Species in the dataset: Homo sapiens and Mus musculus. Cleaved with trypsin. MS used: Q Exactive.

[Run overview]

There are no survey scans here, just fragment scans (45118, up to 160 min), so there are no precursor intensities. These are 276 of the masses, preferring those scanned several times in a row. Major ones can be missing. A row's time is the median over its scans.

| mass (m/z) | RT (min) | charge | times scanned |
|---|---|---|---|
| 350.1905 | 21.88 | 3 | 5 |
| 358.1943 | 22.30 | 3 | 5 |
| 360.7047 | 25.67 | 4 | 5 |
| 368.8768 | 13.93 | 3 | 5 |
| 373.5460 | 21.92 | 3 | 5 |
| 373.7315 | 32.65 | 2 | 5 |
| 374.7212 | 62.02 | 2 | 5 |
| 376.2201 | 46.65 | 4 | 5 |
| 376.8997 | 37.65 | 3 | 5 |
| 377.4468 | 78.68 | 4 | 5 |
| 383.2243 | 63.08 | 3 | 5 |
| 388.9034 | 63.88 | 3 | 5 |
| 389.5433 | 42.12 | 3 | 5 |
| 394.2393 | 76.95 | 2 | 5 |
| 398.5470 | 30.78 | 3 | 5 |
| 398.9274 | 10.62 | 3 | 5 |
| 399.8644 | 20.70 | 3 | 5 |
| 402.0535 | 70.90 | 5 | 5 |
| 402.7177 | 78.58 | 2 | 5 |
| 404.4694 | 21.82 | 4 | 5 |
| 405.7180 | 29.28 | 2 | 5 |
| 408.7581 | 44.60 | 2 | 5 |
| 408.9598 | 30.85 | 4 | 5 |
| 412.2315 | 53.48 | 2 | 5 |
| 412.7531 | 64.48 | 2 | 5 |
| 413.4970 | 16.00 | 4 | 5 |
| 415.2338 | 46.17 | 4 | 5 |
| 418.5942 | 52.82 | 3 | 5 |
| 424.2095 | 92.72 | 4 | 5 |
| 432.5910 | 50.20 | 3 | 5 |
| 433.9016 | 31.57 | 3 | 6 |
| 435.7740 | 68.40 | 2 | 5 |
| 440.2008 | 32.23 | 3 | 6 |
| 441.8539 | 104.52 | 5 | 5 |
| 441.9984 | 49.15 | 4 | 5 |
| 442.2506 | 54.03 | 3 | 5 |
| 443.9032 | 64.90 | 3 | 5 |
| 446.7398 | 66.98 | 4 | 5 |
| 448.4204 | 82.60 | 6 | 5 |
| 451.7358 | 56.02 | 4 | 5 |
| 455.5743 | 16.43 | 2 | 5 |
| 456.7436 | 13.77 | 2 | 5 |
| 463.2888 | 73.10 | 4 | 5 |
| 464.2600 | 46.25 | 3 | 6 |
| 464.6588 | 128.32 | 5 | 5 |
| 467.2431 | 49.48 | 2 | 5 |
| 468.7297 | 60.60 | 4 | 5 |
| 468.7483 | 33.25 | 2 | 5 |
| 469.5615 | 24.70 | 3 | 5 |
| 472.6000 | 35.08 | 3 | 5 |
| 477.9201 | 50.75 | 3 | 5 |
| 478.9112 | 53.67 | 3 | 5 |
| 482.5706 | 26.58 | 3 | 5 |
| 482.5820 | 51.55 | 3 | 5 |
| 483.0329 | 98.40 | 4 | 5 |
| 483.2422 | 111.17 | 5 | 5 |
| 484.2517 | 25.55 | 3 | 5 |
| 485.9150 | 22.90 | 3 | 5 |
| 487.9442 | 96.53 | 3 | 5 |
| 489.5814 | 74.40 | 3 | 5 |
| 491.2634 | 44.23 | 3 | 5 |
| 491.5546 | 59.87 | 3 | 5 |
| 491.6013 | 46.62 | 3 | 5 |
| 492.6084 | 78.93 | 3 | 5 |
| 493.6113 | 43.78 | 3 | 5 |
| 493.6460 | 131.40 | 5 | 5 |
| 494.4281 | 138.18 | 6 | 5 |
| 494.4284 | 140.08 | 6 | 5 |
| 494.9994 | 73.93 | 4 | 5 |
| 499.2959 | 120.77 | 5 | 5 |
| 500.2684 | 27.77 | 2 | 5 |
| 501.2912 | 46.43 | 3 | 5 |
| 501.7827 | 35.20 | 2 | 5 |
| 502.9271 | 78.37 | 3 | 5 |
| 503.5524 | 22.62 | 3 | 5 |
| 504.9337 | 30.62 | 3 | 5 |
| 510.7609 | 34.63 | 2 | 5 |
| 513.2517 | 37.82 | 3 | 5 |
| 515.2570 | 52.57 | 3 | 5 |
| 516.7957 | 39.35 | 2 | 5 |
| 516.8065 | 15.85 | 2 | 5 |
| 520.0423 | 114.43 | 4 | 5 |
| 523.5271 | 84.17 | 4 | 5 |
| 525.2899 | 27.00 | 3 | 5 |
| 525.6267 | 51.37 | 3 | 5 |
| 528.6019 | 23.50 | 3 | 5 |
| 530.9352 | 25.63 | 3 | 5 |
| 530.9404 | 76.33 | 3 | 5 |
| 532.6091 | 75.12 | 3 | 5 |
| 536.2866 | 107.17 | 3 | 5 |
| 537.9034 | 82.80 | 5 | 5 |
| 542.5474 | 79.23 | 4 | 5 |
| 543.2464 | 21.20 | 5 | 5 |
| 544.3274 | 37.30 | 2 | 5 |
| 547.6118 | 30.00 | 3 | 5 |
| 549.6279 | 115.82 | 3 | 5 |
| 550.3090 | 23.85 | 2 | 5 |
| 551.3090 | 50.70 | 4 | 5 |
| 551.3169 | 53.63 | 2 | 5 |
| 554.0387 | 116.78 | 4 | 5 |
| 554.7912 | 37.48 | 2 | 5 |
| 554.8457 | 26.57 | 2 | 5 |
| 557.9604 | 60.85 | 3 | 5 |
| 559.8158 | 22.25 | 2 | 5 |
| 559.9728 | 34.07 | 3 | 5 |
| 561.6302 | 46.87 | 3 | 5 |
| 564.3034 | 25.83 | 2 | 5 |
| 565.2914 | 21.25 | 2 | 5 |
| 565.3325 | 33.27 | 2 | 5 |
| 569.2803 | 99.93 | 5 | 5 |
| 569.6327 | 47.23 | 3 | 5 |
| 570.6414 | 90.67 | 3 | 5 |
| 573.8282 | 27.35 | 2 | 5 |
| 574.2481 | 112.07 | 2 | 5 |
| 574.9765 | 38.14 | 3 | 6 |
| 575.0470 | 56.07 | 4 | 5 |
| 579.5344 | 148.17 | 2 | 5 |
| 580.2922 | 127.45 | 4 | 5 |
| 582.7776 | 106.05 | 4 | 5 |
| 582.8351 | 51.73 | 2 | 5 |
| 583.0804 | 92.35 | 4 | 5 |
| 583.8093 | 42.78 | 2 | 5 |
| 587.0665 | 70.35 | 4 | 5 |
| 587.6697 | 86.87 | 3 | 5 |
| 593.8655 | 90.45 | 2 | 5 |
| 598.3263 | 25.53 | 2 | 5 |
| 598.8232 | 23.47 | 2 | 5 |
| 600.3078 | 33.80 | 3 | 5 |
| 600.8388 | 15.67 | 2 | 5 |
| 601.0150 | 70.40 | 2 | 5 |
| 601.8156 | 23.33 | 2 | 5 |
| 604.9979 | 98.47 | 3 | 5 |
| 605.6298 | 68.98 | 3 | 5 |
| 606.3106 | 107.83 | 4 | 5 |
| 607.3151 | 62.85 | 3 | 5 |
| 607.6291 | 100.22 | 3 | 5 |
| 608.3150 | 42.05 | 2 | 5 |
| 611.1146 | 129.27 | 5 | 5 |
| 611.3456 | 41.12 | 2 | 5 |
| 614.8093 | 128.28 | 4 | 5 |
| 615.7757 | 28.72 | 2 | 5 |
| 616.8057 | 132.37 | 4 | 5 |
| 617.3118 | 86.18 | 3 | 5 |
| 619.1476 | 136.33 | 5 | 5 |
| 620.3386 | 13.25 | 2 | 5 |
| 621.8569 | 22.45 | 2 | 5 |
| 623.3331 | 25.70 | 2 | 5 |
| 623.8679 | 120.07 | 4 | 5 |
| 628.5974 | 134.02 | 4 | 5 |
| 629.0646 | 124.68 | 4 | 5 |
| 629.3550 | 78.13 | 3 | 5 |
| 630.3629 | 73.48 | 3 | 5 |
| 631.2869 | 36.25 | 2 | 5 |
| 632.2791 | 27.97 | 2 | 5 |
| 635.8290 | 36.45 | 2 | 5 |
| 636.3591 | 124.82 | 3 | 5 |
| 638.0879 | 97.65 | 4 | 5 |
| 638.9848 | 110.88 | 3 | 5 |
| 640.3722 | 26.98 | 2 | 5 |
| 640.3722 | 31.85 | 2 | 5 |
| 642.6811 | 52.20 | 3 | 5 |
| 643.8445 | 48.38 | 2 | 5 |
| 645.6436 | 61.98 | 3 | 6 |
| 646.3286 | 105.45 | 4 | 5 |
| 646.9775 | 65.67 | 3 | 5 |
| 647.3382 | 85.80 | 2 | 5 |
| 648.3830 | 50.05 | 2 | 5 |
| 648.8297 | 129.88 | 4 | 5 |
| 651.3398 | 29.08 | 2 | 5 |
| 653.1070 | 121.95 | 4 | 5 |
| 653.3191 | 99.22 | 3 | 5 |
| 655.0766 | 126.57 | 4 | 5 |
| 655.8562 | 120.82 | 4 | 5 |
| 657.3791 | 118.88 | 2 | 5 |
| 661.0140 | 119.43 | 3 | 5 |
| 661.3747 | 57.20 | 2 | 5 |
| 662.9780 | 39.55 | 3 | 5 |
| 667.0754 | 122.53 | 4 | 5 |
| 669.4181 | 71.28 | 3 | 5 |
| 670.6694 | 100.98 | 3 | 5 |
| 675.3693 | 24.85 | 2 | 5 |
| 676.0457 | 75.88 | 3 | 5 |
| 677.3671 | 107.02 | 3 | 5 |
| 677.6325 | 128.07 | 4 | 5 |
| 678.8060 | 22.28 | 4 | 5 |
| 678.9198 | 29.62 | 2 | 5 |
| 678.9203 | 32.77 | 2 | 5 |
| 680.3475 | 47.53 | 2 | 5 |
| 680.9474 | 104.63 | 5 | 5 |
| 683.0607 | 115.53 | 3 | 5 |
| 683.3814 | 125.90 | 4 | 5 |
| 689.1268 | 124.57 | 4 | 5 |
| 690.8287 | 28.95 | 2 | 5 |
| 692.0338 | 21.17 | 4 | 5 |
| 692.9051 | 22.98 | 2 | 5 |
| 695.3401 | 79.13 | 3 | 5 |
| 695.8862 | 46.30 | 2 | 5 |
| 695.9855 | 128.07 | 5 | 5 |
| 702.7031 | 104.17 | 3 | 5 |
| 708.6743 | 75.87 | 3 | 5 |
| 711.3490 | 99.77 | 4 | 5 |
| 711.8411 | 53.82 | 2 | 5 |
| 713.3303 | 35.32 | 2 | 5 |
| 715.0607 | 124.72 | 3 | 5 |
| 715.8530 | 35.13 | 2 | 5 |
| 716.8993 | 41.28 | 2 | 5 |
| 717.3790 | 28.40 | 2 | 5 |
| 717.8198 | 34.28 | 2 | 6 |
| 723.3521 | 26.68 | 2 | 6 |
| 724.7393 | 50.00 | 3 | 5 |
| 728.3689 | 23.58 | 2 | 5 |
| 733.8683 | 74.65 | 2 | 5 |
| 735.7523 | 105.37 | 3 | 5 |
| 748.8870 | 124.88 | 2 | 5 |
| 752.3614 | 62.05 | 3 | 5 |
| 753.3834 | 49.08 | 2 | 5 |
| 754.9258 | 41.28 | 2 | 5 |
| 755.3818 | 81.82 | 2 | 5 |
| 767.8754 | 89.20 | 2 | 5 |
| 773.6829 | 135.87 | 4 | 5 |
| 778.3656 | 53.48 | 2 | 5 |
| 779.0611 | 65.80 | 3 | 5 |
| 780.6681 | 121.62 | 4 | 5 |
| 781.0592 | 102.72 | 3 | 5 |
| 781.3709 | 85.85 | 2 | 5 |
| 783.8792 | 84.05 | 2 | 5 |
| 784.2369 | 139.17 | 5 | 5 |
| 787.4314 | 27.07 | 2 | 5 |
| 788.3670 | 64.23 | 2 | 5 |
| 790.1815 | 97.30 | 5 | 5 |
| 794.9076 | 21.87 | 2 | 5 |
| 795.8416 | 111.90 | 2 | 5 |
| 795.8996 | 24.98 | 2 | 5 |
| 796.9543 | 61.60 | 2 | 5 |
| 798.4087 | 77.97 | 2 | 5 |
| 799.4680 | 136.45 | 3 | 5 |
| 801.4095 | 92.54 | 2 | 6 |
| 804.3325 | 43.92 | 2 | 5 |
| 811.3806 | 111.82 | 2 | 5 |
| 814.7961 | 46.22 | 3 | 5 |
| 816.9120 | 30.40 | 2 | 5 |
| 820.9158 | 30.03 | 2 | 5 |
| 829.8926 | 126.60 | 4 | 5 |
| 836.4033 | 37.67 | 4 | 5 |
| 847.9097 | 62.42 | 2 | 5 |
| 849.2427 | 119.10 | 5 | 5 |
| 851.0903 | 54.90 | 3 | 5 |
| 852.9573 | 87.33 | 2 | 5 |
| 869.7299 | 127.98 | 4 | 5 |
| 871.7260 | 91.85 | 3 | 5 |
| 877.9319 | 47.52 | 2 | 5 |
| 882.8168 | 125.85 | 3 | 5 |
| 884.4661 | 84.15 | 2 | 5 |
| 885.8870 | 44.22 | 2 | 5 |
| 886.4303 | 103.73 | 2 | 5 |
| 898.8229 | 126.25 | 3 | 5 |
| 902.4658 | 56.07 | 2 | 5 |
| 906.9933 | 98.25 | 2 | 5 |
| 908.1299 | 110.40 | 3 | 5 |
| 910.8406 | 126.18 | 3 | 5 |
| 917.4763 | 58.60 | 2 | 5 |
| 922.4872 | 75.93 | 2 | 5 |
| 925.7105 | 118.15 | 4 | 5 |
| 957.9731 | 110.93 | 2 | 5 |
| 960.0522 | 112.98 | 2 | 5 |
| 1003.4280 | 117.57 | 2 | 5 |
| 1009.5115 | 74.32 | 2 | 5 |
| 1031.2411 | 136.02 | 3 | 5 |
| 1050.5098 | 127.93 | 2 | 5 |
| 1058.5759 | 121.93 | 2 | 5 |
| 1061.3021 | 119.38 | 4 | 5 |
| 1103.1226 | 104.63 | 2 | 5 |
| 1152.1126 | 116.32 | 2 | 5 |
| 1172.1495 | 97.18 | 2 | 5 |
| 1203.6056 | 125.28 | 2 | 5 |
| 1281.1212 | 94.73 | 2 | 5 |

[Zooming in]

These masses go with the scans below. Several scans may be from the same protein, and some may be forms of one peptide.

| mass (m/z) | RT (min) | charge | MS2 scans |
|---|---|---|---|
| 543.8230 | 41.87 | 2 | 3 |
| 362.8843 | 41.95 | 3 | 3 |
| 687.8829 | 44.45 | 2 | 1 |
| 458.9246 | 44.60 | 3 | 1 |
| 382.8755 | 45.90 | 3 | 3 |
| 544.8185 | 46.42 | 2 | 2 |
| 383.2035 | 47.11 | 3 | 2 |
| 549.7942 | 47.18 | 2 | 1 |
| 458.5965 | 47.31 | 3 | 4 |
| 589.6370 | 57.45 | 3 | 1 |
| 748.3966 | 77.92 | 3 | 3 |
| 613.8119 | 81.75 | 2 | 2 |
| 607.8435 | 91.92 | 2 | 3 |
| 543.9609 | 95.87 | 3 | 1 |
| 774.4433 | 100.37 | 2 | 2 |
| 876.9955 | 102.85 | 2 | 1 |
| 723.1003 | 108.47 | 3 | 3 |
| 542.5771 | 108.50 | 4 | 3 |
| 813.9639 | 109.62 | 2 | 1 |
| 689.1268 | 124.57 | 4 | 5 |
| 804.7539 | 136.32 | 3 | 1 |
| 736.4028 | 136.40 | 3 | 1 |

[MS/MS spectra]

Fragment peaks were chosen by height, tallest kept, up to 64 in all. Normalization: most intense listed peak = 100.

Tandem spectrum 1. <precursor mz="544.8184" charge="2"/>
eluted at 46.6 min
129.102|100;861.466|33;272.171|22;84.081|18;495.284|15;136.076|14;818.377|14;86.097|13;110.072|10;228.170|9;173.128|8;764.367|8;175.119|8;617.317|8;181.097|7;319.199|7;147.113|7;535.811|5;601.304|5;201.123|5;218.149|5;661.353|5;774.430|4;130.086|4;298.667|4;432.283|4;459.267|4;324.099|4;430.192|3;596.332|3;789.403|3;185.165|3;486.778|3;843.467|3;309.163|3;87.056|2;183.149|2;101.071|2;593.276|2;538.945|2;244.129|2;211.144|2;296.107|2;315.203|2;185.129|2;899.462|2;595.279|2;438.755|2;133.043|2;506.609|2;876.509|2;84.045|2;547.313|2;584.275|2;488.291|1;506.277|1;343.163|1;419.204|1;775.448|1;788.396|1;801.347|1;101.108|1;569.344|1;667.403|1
Putative IDs:
#1 VKSLNDITAK [99%]
Fragment assignments:
84.081,imm(K-NH3)
86.097,imm(L/I)
87.056,imm(N)
101.108,imm(K)
129.102,y(1)-H2O
130.086,y(1)-NH3
147.113,y(1)
201.123,y(2)-NH3
211.144,b(2)-NH3
218.149,y(2)
228.170,b(2)
315.203,b(3)
319.199,y(3)
343.163,LND internal
430.192,SLND internal
432.283,y(4)
486.778,y(9)-NH3++
495.284,y(9)++
535.811,p-H2O++
547.313,y(5)
661.353,y(6)
774.430,y(7)
843.467,y(8)-H2O
861.466,y(8)

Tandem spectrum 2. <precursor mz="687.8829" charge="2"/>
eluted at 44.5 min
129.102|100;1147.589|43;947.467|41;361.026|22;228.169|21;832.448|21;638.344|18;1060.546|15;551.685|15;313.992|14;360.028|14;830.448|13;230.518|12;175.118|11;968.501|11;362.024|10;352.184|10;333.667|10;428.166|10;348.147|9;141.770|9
Compared with scan 1, the neutral mass is about 286.13 Da heavier. The peaks in common include that scan's b(2). Moved by the same mass, divided by the ion's charge: that scan's y(6) to 947.467 (y(8) here), y(7) to 1060.546 (y(9) here), y(8) to 1147.589 (y(10) here), y(9)++ to 638.344 (y(11)++ here).
Putative IDs:
#1 VKSLN[+0.9840]DITAKER [98%]
Fragment assignments:
175.118,y(1)
228.169,b(2)
638.344,y(11)++
832.448,y(7)
947.467,y(8)
1060.546,y(9)
1147.589,y(10)

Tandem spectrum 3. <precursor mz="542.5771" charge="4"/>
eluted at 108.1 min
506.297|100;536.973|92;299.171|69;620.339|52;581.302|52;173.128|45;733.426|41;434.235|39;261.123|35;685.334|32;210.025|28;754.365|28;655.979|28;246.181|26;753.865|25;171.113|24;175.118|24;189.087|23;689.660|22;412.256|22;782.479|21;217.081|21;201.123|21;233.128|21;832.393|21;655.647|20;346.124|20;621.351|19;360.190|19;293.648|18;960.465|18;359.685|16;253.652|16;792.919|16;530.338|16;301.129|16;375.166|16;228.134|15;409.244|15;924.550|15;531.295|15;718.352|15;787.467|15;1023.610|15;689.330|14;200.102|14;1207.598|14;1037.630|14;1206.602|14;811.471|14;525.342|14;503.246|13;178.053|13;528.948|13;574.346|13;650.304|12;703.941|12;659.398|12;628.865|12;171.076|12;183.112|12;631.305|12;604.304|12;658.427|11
Putative IDs:
#1 VAQILKEPKVAASVLNPYVK [99%]
Fragment assignments:
171.113,b(2)
246.181,y(2)
253.652,y(4)++
299.171,b(3)
360.190,PYV internal
375.166,NPY internal
409.244,y(3)
412.256,b(4)
506.297,y(4)
525.342,b(5)
620.339,y(5)
659.398,b(13)-H2O++
733.426,y(6)
782.479,b(7)
Apparently also in the isolation window: VTSEELHYFVQNHFTSAR/4 at m/z 542.01, with y(1) 175.118, b(2) 201.123, y(4) 434.235, y(5) 581.302, y(8) 960.465, y(10) 1206.602

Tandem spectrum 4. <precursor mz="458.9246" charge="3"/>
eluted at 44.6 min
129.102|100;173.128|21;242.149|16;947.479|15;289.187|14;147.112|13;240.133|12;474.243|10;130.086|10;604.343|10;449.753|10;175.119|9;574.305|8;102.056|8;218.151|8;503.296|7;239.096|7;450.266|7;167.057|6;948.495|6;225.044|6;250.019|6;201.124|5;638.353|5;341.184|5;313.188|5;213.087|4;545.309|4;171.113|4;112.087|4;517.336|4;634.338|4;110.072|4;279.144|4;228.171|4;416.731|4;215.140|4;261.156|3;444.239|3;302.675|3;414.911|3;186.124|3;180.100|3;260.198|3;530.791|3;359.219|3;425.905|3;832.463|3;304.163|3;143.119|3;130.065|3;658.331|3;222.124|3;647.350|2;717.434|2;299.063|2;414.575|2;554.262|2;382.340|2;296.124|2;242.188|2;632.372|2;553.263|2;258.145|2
Same neutral mass as scan 2, at another charge and at about the same time. Shared peaks include that scan's b(2), y(1), y(7), y(8) and y(11)++.
Putative IDs:
#1 VKSLN[+0.9840]DITAKER [99%]
Fragment assignments:
102.056,imm(E)
112.087,imm(R-NH3)
175.119,y(1)
228.171,b(2)
302.675,y(5)++
304.163,y(2)
359.219,y(6)++
416.731,y(7)++
425.905,y(11)+++
474.243,y(8)++
503.296,y(4)
530.791,y(9)++
574.305,y(10)++
604.343,y(5)
638.353,y(11)++
658.331,b(6)
717.434,y(6)
832.463,y(7)
947.479,y(8)

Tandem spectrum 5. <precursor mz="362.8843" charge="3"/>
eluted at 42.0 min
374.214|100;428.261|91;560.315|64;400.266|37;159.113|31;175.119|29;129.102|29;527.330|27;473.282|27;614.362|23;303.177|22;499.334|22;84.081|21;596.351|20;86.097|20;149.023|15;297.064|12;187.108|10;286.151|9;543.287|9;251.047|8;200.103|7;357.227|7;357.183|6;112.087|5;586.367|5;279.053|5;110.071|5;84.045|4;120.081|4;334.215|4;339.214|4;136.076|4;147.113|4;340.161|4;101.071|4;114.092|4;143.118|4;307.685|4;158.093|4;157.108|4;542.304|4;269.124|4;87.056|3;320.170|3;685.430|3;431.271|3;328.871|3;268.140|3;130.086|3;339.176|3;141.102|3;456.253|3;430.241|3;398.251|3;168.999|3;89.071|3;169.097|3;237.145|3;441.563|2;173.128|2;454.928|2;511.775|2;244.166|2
Putative IDs:
#1 RISAVSVAQR [99%]
Fragment assignments:
84.045,imm(Q-NH3)
86.097,imm(L/I)
101.071,imm(Q)
112.087,imm(R-NH3)
157.108,y(1)-H2O
158.093,y(1)-NH3
159.113,VS-CO internal
169.097,VS-H2O internal
175.119,y(1)
187.108,VS internal
200.103,AQ internal
237.145,y(4)++
286.151,y(2)-NH3
303.177,y(2)
307.685,b(6)++
339.214,b(3)-H2O
357.227,b(3)
374.214,y(3)
400.266,a(4)
428.261,b(4)
456.253,y(4)-NH3
473.282,y(4)
499.334,a(5)
527.330,b(5)
542.304,y(5)-H2O
543.287,y(5)-NH3
560.315,y(5)
586.367,a(6)
596.351,b(6)-H2O
614.362,b(6)

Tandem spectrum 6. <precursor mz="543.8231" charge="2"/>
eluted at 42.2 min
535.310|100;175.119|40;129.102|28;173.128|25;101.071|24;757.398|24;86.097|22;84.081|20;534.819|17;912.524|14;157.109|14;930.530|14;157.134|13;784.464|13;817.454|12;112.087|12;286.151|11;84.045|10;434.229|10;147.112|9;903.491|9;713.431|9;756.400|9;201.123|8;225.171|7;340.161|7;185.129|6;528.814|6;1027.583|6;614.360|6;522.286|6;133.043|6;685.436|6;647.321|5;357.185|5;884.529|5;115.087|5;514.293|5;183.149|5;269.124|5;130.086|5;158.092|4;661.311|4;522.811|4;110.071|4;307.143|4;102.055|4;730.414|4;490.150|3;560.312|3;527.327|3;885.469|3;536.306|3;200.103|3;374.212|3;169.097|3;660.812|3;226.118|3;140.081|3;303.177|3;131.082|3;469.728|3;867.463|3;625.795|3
Same neutral mass as scan 5, in a different charge state and at about the same time. Shared peaks include that scan's b(5), b(6), y(1), y(2), y(3) and y(5).
Putative IDs:
#1 RISAVSVAQR [99%]
Fragment assignments:
84.045,imm(Q-NH3)
86.097,imm(L/I)
101.071,imm(Q)
112.087,imm(R-NH3)
157.109,y(1)-H2O
158.092,y(1)-NH3
173.128,IS-CO internal
175.119,y(1)
200.103,AQ internal
201.123,IS internal
286.151,y(2)-NH3
303.177,y(2)
357.185,y(3)-NH3
374.212,y(3)
527.327,b(5)
534.819,p-H2O++
535.310,p-NH3++
560.312,y(5)
614.360,b(6)
685.436,a(7)
713.431,b(7)
730.414,y(7)
784.464,b(8)
817.454,y(8)
884.529,a(9)
912.524,b(9)
930.530,y(9)

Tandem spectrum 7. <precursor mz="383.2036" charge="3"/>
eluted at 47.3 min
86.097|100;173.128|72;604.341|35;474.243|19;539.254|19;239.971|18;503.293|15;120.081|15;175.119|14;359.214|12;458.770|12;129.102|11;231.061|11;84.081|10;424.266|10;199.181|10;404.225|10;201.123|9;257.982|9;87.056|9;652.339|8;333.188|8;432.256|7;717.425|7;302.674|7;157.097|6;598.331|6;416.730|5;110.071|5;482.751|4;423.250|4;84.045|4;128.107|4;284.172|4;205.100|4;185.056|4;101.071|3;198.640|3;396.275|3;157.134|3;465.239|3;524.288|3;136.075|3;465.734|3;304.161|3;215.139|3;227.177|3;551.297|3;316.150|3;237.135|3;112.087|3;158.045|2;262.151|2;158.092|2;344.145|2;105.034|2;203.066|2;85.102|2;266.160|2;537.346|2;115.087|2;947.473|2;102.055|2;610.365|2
Compared with scan 4, the neutral mass is about 227.16 Da lighter. The peaks in common include that scan's y(4), y(5), y(5)++, y(6), y(6)++, y(7)++, y(8) and y(8)++.
Putative IDs:
#1 SLN[+0.9840]DITAKER [99%]
Fragment assignments:
84.045,imm(E-H2O)
84.081,imm(K-NH3)
86.097,imm(L/I)
102.055,imm(E)
112.087,imm(R-NH3)
158.092,y(1)-NH3
173.128,a(2)
175.119,y(1)
201.123,b(2)
203.066,N[+0.9840]D-CO internal
215.139,IT internal
231.061,N[+0.9840]D internal
302.674,y(5)++
304.161,y(2)
316.150,b(3)
344.145,LN[+0.9840]D internal
359.214,y(6)++
416.730,y(7)++
432.256,y(3)
465.239,y(8)-H2O++
465.734,y(8)-NH3++
474.243,y(8)++
503.293,y(4)
604.341,y(5)
717.425,y(6)
947.473,y(8)

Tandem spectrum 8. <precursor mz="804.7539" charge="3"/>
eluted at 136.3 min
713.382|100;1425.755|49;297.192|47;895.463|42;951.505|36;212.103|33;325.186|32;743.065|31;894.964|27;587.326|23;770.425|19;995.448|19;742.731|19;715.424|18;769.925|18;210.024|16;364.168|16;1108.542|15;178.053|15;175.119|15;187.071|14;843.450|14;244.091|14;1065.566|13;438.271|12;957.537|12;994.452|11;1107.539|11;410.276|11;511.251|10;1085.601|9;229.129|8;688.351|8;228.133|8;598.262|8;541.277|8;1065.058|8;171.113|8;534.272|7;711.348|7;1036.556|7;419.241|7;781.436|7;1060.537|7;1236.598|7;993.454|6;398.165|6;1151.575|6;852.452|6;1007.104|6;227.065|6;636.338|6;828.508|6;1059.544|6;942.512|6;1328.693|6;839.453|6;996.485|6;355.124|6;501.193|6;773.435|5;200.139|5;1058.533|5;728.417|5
Putative IDs:
#1 GEPGGILCFLPGWQEIKGVQQR [99%]
Fragment assignments:
171.113,GI internal
175.119,y(1)
187.071,b(2)
200.139,VQ-CO internal
212.103,PGG internal
228.133,VQ internal
325.186,PGGI internal
364.168,LCF internal
398.165,b(5)
438.271,PGGIL internal
511.251,b(6)
541.277,PGGILC internal
587.326,y(5)
598.262,PGWQE internal
636.338,y(10)++
711.348,PGWQEI internal
713.382,y(12)++
715.424,y(6)
742.731,y(20)+++
743.065,y(20)+++ M+1
769.925,y(13)++
770.425,y(13)++ M+1
828.508,y(7)
843.450,y(14)++
894.964,y(15)++
895.463,y(15)++ M+1
942.512,y(16)-H2O++
951.505,y(16)++
957.537,y(8)
1036.556,y(18)++
1065.058,y(19)++
1065.566,y(19)++ M+1
1085.601,y(9)
1328.693,y(11)
1425.755,y(12)

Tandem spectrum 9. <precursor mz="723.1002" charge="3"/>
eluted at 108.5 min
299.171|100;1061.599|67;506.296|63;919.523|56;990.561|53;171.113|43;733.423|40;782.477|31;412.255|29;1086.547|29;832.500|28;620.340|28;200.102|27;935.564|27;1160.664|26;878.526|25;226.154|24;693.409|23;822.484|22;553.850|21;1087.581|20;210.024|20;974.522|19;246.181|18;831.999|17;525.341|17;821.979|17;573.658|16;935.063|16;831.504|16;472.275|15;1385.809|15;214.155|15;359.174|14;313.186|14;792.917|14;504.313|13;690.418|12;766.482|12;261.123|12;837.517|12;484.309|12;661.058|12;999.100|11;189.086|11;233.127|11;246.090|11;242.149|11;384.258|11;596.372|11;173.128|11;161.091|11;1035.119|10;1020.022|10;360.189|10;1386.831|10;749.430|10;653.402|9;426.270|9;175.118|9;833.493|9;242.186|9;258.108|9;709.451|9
The same neutral mass as scan 3, at another charge and at about the same time. Recurring here: scan 3's b(3), b(4), b(5), b(7), y(2), y(4), y(5) and y(6).
Putative IDs:
#1 VAQILKEPKVAASVLNPYVK [99%]
Fragment assignments:
171.113,b(2)
200.102,AQ internal
214.155,QI-CO internal
226.154,PK internal
233.127,PY-CO internal
242.149,QI internal
242.186,LK internal
246.181,y(2)
261.123,PY internal
299.171,b(3)
313.186,AQI internal
360.189,PYV internal
384.258,a(4)
412.255,b(4)
426.270,AQIL internal
484.309,ILKE internal
504.313,b(9)++
506.296,y(4)
525.341,b(5)
553.850,b(10)++
620.340,y(5)
693.409,y(13)++
733.423,y(6)
782.477,b(7)
821.979,y(15)++
822.484,y(15)++ M+1
831.504,b(16)++
831.999,b(16)++ M+1
832.500,y(7)
878.526,y(16)++
919.523,y(8)
935.063,y(17)++
935.564,y(17)++ M+1
990.561,y(9)
999.100,y(18)++
1061.599,y(10)
1160.664,y(11)
1385.809,y(13)

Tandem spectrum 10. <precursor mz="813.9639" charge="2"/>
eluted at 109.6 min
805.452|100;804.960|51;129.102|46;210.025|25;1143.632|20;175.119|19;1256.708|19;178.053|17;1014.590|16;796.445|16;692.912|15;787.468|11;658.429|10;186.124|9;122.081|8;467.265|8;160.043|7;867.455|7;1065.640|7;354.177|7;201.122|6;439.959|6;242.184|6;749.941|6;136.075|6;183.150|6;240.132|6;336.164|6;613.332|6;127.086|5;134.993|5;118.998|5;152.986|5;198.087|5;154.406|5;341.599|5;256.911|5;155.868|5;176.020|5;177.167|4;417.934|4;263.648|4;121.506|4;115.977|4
Putative IDs:
#1 QNKLEQVEKELLR [99%]
Fragment assignments:
175.119,y(1)
354.177,b(3)-NH3
467.265,b(4)-NH3
613.332,b(5)
658.429,y(5)
692.912,y(11)++
749.941,y(12)++
787.468,y(6)
804.960,p-H2O++
805.452,p-NH3++
1014.590,y(8)
1143.632,y(9)
1256.708,y(10)

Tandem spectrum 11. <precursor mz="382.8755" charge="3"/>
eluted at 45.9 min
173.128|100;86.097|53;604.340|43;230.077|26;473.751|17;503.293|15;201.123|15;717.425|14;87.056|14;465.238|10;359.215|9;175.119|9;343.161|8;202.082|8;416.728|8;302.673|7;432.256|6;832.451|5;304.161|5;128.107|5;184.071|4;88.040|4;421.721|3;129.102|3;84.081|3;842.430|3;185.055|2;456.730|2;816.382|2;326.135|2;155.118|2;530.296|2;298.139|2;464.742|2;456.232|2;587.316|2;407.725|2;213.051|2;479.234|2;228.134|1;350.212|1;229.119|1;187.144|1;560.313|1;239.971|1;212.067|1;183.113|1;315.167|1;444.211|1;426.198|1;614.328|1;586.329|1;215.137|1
Relative to scan 7, this peptide measures about 0.98 Da lighter. Shared peaks include that scan's y(2), y(3), y(4), y(5), y(5)++, y(6), y(6)++ and y(7)++. Shifted by that mass, divided by the ion's charge: scan 7's b(3) to 315.167, y(8)++ to 473.751.
Putative IDs:
#1 SLNDITAKER [99%]
Fragment assignments:
84.081,imm(K-NH3)
86.097,imm(L/I)
87.056,imm(N)
88.040,imm(D)
173.128,a(2)
175.119,y(1)
183.113,b(2)-H2O
187.144,IT-CO internal
201.123,b(2)
202.082,ND-CO internal
215.137,IT internal
228.134,LN internal
229.119,DI internal
230.077,ND internal
298.139,b(3)-NH3
302.673,y(5)++
304.161,y(2)
315.167,b(3)
343.161,LND internal
350.212,y(6)-H2O++
359.215,y(6)++
407.725,y(7)-H2O++
416.728,y(7)++
432.256,y(3)
444.211,NDIT internal
464.742,y(8)-H2O++
465.238,y(8)-NH3++
473.751,y(8)++
503.293,y(4)
530.296,y(9)++
586.329,y(5)-H2O
587.316,y(5)-NH3
604.340,y(5)
717.425,y(6)
832.451,y(7)

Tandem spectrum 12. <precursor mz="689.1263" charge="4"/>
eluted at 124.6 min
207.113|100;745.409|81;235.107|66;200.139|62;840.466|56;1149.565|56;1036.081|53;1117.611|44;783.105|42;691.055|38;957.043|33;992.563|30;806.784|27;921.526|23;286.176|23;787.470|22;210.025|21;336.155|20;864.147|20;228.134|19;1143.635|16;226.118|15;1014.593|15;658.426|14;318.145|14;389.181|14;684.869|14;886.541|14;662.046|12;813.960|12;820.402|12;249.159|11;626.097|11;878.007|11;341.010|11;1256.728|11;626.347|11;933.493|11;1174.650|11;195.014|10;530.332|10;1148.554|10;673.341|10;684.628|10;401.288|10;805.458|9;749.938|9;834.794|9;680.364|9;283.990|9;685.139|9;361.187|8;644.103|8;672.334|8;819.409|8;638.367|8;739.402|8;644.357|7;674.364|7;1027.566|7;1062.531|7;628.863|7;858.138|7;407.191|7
Compared with scan 10, this peptide measures about 1126.56 Da heavier. Shared peaks include scan 10's y(5), y(6), y(8), y(9), y(10) and y(12)++.
Putative IDs:
#1 YATALYSAASKQNKLEQVEKELLR [99%]
Fragment assignments:
200.139,QV-CO internal
207.113,a(2)
228.134,QV internal
235.107,b(2)
286.176,TAL internal
318.145,b(3)-H2O
336.155,b(3)
389.181,b(4)-H2O
401.288,y(3)
407.191,b(4)
530.332,y(4)
628.863,y(10)++
638.367,y(16)+++
658.426,y(5)
662.046,y(17)+++
684.628,p-H2O++++
684.869,p-NH3++++
691.055,y(18)+++
745.409,y(19)+++
749.938,y(12)++
783.105,y(20)+++
787.470,y(6)
805.458,y(13)-NH3++
806.784,y(21)+++
813.960,y(13)++
840.466,y(22)+++
864.147,y(23)+++
878.007,y(14)++
886.541,y(7)
921.526,y(15)++
957.043,y(16)++
992.563,y(17)++
1014.593,y(8)
1027.566,y(18)-NH3++
1036.081,y(18)++
1117.611,y(19)++
1143.635,y(9)
1256.728,y(10)

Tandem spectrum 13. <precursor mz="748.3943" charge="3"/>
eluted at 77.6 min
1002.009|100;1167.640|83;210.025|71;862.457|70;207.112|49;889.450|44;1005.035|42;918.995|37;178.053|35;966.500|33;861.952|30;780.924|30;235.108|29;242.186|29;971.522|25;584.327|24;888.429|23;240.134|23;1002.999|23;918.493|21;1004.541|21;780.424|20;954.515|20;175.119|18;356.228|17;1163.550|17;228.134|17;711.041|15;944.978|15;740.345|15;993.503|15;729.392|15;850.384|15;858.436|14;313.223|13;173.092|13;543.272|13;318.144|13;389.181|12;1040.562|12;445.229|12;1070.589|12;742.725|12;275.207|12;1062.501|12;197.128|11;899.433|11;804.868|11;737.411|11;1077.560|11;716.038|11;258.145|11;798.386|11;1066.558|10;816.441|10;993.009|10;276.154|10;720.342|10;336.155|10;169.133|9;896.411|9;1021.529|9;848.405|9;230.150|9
Putative IDs:
#1 YATALYSAASKQN[+0.9840]KLEQVEK [45%]
#2 YATALYSAASKQNKLEQ[+0.9840]VEK [15%]
#3 YATALYSAASKQ[+0.9840]NKLEQVEK [10%]
Fragment assignments under the best match:
207.112,a(2)
235.108,b(2)
258.145,y(2)-H2O
276.154,y(2)
318.144,b(3)-H2O
336.155,b(3)
389.181,b(4)-H2O
737.411,y(13)++
742.725,p-NH3+++
780.924,y(14)++
861.952,b(16)-H2O++
862.457,y(15)++
918.995,y(16)++
954.515,y(17)++
971.522,y(8)-NH3
1005.035,y(18)++
1040.562,y(19)++

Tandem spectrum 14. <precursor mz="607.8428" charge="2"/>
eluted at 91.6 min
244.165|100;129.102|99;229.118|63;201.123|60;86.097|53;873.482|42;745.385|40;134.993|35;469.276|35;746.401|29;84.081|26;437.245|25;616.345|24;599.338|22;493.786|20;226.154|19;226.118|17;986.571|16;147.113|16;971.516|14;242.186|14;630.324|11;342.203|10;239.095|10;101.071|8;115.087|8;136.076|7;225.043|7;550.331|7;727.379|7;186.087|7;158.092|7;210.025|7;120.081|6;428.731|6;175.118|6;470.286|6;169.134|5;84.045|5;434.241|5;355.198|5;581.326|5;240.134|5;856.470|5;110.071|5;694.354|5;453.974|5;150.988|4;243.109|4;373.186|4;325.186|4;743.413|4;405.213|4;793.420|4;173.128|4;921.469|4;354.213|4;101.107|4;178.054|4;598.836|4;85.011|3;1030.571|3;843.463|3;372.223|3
Putative IDs:
#1 DLLKEFPQPK [99%]
Fragment assignments:
84.045,imm(E-H2O)
84.081,imm(K-NH3)
86.097,imm(L/I)
101.071,imm(Q)
101.107,imm(K)
120.081,imm(F)
129.102,y(1)-H2O
147.113,y(1)
201.123,a(2)
226.118,PQ internal
226.154,y(2)-H2O
229.118,b(2)
242.186,LK internal
244.165,y(2)
342.203,b(3)
354.213,y(3)-H2O
355.198,y(3)-NH3
372.223,y(3)
373.186,FPQ internal
405.213,KEF internal
428.731,y(7)-NH3++
437.245,y(7)++
469.276,y(4)
493.786,y(8)++
550.331,y(9)++
581.326,b(5)-H2O
598.836,p-H2O++
599.338,b(5)
616.345,y(5)
727.379,y(6)-H2O
745.385,y(6)
746.401,b(6)
843.463,b(7)
873.482,y(7)
971.516,b(8)
986.571,y(8)

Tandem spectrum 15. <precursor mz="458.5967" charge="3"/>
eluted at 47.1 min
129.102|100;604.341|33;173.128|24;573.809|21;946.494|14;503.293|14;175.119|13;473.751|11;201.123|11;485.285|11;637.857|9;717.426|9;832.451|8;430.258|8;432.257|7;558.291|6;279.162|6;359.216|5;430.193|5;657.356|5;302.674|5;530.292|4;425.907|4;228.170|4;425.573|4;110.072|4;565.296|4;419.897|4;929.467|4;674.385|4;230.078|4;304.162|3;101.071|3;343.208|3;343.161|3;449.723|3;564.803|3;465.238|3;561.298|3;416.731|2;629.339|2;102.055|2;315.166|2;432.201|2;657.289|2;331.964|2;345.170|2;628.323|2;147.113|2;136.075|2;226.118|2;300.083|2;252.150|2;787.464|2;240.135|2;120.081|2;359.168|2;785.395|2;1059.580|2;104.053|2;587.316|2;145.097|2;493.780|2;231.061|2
Against scan 2, this peptide measures about 0.98 Da lighter. Recurring here: that scan's b(2), y(1) and y(7). Shifted by that mass, divided by the ion's charge: that scan's y(8) to 946.494, y(9) to 1059.580, y(11)++ to 637.857.
Putative IDs:
#1 VKSLNDITAKER [99%]
Fragment assignments:
102.055,imm(E)
173.128,SL-CO internal
175.119,y(1)
201.123,SL internal
228.170,b(2)
230.078,ND internal
252.150,y(4)++
302.674,y(5)++
304.162,y(2)
315.166,SLN internal
343.161,LND internal
359.216,y(6)++
416.731,y(7)++
425.573,y(11)+++
425.907,y(11)+++ M+1
430.193,SLND internal
432.257,y(3)
465.238,y(8)-NH3++
473.751,y(8)++
485.285,y(4)-H2O
503.293,y(4)
530.292,y(9)++
564.803,y(10)-H2O++
565.296,y(10)-NH3++
573.809,y(10)++
587.316,y(5)-NH3
604.341,y(5)
629.339,y(11)-NH3++
637.857,y(11)++
657.356,b(6)
717.426,y(6)
832.451,y(7)
929.467,y(8)-NH3
946.494,y(8)
1059.580,y(9)

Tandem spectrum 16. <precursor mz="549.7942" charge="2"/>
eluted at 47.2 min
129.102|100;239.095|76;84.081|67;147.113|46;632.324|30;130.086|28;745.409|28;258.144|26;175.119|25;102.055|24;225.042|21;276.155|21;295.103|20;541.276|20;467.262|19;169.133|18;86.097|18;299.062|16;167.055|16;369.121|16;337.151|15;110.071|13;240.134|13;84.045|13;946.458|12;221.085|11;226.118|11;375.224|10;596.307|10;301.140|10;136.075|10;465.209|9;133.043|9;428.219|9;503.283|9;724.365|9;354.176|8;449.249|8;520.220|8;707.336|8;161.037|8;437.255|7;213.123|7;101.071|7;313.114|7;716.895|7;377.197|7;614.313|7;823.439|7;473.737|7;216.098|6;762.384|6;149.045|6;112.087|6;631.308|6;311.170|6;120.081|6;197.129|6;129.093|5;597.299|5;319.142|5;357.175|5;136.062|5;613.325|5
Putative IDs:
#1 [-17.0265]-QNKLEQVEK [99%]
Fragment assignments:
84.045,a(1)
84.081,imm(K-NH3)
86.097,imm(L/I)
101.071,imm(Q)
102.055,imm(E)
129.102,y(1)-H2O
130.086,y(1)-NH3
147.113,y(1)
258.144,y(2)-H2O
276.155,y(2)
337.151,b(3)-NH3
354.176,b(3)
357.175,EQV internal
375.224,y(3)
437.255,y(7)++
449.249,b(4)-H2O
467.262,b(4)
503.283,y(4)
541.276,p-NH3++
596.307,b(5)
614.313,y(5)-H2O
632.324,y(5)
707.336,b(6)-NH3
724.365,b(6)
745.409,y(6)
823.439,b(7)

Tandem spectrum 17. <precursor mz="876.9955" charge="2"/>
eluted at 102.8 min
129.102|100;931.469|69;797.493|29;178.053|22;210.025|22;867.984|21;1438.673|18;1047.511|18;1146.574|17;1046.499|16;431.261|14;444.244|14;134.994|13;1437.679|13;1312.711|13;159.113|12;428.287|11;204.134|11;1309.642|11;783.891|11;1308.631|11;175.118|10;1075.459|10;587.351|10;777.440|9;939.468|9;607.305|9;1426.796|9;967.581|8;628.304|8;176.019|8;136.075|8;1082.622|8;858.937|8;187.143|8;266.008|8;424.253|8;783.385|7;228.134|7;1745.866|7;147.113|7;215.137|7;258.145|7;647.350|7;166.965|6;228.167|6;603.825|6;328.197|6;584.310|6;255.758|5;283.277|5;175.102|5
Putative IDs:
#1 QAKLTEDGLPLGVNLGK [99%]
Fragment assignments:
129.102,y(1)-H2O
147.113,y(1)
204.134,y(2)
328.197,b(3)
424.253,b(4)-NH3
431.261,y(4)
587.351,y(6)
603.825,b(12)-NH3++
777.440,y(15)++
797.493,y(8)
867.984,p-H2O++
939.468,b(9)-NH3
1082.622,y(11)
1312.711,y(13)
Apparently also in the isolation window: SVKEYVDPNNIFGNR/2 at m/z 876.44, with y(1) 175.118, b(4) 444.244, b(5) 607.305, y(8) 931.469, y(9) 1046.499, y(11) 1308.631, y(12) 1437.679

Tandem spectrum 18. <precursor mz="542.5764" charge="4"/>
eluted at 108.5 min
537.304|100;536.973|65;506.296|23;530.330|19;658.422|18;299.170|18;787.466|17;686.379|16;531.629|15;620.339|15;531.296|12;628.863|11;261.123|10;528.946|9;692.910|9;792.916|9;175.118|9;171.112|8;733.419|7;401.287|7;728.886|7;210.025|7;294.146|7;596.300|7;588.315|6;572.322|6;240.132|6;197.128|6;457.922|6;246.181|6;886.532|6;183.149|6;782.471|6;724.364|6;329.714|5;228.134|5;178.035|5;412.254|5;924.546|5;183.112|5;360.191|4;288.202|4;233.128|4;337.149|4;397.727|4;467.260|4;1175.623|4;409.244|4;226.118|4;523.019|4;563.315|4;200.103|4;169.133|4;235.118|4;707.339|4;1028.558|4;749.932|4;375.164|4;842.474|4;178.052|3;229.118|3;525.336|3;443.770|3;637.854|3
Same neutral mass as scan 9, in a different charge state and at about the same time. The peaks in common include scan 9's b(3), b(4), b(5), b(7), y(2), y(4), y(5) and y(6).
Putative IDs:
#1 VAQILKEPKVAASVLNPYVK [99%]
Fragment assignments:
171.112,b(2)
246.181,y(2)
299.170,b(3)
409.244,y(3)
412.254,b(4)
506.296,y(4)
525.336,b(5)
531.296,y(10)++
572.322,y(11)-NH3++
620.339,y(5)
733.419,y(6)
782.471,b(7)
Apparently also in the isolation window: QNKLEQVEKELLR/3 at m/z 542.98, with y(1) 175.118, y(2) 288.202, y(3) 401.287, y(4) 530.330, y(5) 658.422, y(6) 787.466, y(7) 886.532

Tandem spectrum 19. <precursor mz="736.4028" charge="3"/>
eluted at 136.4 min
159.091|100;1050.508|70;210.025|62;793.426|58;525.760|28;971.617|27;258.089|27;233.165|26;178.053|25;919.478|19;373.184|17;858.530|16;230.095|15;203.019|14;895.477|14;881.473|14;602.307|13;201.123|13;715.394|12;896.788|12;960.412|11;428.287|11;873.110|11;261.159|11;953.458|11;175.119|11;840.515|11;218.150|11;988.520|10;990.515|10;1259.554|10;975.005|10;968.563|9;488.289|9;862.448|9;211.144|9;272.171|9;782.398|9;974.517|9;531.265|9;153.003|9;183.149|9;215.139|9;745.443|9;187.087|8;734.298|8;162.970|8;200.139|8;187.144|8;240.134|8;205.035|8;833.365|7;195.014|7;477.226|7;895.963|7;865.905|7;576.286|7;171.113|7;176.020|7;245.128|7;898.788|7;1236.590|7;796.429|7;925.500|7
Putative IDs:
#1 TKLSTLTLLWPC[+57.0215]PMTFVAK [90%]
Fragment assignments:
159.091,imm(W)
200.139,y(2)-H2O
201.123,y(2)-NH3
218.150,y(2)
477.226,y(8)++
525.760,y(9)++
576.286,PMTFV internal
734.298,PC[+57.0215]PMTF internal
745.443,b(7)
782.398,y(13)++
793.426,y(7)
840.515,b(8)-H2O
858.530,b(8)
953.458,y(8)
971.617,b(9)
1050.508,y(9)
1236.590,y(10)

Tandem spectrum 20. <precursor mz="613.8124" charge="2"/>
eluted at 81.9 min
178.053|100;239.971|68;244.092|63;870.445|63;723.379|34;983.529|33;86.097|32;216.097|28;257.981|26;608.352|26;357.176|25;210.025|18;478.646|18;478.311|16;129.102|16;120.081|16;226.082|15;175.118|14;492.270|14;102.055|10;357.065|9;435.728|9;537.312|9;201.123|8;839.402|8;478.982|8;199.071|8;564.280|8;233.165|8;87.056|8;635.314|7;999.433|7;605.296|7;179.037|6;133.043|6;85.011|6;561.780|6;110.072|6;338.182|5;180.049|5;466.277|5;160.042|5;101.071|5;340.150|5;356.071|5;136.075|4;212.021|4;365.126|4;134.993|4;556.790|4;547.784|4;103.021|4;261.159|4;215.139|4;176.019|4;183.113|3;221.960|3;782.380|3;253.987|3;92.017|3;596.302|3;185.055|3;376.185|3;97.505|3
Putative IDs:
#1 NELFDAAKYR [99%]
Fragment assignments:
86.097,imm(L/I)
87.056,a(1)
102.055,imm(E)
120.081,imm(F)
136.075,imm(Y)
175.118,y(1)
216.097,a(2)
226.082,b(2)-H2O
233.165,LF-CO internal
244.092,b(2)
261.159,LF internal
338.182,y(2)
340.150,b(3)-NH3
357.176,b(3)
376.185,LFD internal
435.728,y(7)++
466.277,y(3)
492.270,y(8)++
537.312,y(4)
547.784,y(9)-H2O++
556.790,y(9)++
605.296,p-NH3++
608.352,y(5)
723.379,y(6)
870.445,y(7)
983.529,y(8)

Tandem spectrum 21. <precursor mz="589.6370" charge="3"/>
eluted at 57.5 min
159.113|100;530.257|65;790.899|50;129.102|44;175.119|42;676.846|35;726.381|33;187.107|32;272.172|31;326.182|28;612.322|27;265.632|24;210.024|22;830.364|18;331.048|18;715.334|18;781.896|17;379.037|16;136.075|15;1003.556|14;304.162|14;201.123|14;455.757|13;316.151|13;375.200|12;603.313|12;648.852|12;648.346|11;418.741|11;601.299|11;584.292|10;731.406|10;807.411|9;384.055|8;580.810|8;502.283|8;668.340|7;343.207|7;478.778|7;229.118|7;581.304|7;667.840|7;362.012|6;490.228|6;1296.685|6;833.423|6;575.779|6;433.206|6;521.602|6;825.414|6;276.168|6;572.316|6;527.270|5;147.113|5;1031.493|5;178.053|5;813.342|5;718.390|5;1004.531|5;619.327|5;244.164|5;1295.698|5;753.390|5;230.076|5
Putative IDs:
#1 SVEVEGYGSKKIDAER [99%]
Fragment assignments:
136.075,imm(Y)
159.113,a(2)
175.119,y(1)
187.107,b(2)
201.123,VE-CO internal
229.118,VE internal
304.162,y(2)
316.151,b(3)
375.200,y(3)
490.228,y(4)
502.283,y(9)++
603.313,y(5)
612.322,y(11)++
667.840,y(12)-H2O++
668.340,y(12)-NH3++
676.846,y(12)++
726.381,y(13)++
731.406,y(6)
781.896,y(14)-H2O++
790.899,y(14)++
1003.556,y(9)

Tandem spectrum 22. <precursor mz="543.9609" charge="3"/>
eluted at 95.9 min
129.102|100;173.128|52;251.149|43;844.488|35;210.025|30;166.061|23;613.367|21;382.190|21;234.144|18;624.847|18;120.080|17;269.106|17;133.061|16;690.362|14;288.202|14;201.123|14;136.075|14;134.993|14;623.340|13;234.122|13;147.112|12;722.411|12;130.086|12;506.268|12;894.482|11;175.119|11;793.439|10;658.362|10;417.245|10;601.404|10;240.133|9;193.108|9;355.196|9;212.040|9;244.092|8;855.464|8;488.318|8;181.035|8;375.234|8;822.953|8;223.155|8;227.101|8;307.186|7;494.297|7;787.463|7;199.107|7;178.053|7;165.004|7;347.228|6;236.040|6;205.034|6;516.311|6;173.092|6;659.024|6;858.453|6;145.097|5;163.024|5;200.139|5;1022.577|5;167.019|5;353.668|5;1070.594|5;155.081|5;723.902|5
Putative IDs:
#1 IHMPEKTAVEFLSK [99%]
Fragment assignments:
120.080,imm(F)
129.102,y(1)-H2O
130.086,y(1)-NH3
147.112,y(1)
223.155,a(2)
234.144,y(2)
251.149,b(2)
347.228,y(3)
355.196,PEK internal
382.190,b(3)
494.297,y(4)
506.268,y(13)+++
623.340,y(5)
624.847,y(11)++
690.362,y(12)++
722.411,y(6)
793.439,y(7)
894.482,y(8)
1022.577,y(9)

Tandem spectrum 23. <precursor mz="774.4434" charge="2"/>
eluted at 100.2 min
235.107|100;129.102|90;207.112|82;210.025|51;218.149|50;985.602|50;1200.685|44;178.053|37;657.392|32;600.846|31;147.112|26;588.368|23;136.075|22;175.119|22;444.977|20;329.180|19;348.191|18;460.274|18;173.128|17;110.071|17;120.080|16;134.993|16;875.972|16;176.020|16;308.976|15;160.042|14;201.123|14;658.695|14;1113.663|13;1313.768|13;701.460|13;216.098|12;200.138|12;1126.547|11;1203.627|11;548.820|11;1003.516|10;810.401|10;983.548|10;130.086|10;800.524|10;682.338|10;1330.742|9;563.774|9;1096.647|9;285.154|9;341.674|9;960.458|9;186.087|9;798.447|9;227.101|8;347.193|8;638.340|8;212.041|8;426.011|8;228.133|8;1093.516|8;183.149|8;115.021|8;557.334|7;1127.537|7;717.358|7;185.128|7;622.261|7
Putative IDs:
#1 SFLSQGQVLKLEAK [99%]
Fragment assignments:
120.080,imm(F)
129.102,y(1)-H2O
130.086,y(1)-NH3
147.112,y(1)
186.087,QG internal
200.138,y(2)-H2O
201.123,y(2)-NH3
207.112,a(2)
216.098,SQ internal
218.149,y(2)
228.133,QV internal
235.107,b(2)
285.154,GQV internal
329.180,y(3)-H2O
347.193,y(3)
348.191,b(3)
460.274,y(4)
548.820,y(10)-NH3++
557.334,y(10)++
588.368,y(5)
600.846,y(11)++
657.392,y(12)++
701.460,y(6)
800.524,y(7)
985.602,y(9)
1096.647,y(10)-NH3
1113.663,y(10)
1200.685,y(11)
1313.768,y(12)
1330.742,b(12)

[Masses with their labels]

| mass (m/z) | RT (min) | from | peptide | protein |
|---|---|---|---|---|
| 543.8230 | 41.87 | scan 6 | RISAVSVAQR | DHX30 |
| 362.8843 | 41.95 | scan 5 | RISAVSVAQR | DHX30 |
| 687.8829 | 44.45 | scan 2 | VKSLN[+0.9840]DITAKER | ATP5PO |
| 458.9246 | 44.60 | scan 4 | VKSLN[+0.9840]DITAKER | ATP5PO |
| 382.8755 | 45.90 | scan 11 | SLNDITAKER | ATP5PO |
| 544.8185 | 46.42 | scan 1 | VKSLNDITAK | ATP5PO |
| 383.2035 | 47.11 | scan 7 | SLN[+0.9840]DITAKER | ATP5PO |
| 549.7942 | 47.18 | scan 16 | [-17.0265]-QNKLEQVEK | ATP5PO |
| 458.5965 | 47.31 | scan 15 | VKSLNDITAKER | ATP5PO |
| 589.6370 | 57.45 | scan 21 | SVEVEGYGSKKIDAER | DHX30 |
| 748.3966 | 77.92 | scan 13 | YATALYSAASKQN[+0.9840]KLEQVEK (only a guess) | ATP5PO, if the peptide is right |
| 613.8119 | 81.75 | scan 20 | NELFDAAKYR | DHX30 |
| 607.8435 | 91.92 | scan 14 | DLLKEFPQPK | DHX30 |
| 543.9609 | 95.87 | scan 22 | IHMPEKTAVEFLSK | DHX30 |
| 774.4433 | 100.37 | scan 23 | SFLSQGQVLKLEAK | ATP5PO |
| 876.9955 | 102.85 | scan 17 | QAKLTEDGLPLGVNLGK | DHODH |
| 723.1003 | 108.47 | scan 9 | VAQILKEPKVAASVLNPYVK | ATP5PO |
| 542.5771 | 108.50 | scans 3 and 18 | VAQILKEPKVAASVLNPYVK | ATP5PO |
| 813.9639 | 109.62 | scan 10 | QNKLEQVEKELLR | ATP5PO |
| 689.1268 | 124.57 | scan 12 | YATALYSAASKQNKLEQVEKELLR | ATP5PO |
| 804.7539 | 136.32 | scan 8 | GEPGGILCFLPGWQEIKGVQQR | DHX30 |
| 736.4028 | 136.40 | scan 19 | TKLSTLTLLWPC[+57.0215]PMTFVAK | DHX30 |

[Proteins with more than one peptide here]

- Scans 1, 2, 3, 4, 7, 9, 10, 11, 12, 15, 16, 18 and 23: 8 peptides of ATP synthase peripheral stalk subunit OSCP, mitochondrial (ATP5PO, P48047). These scans cover residues 41-84, 89-100 and 163-176 of its 213 residues. Scan 13 may belong here too.
- Scans 5, 6, 8, 14, 19, 20, 21 and 22: 7 peptides of ATP-dependent RNA helicase DHX30 (DHX30, Q7L2E3). These scans cover residues 45-54, 96-111, 131-140, 275-293, 493-502, 666-687 and 825-838 of its 1194 residues.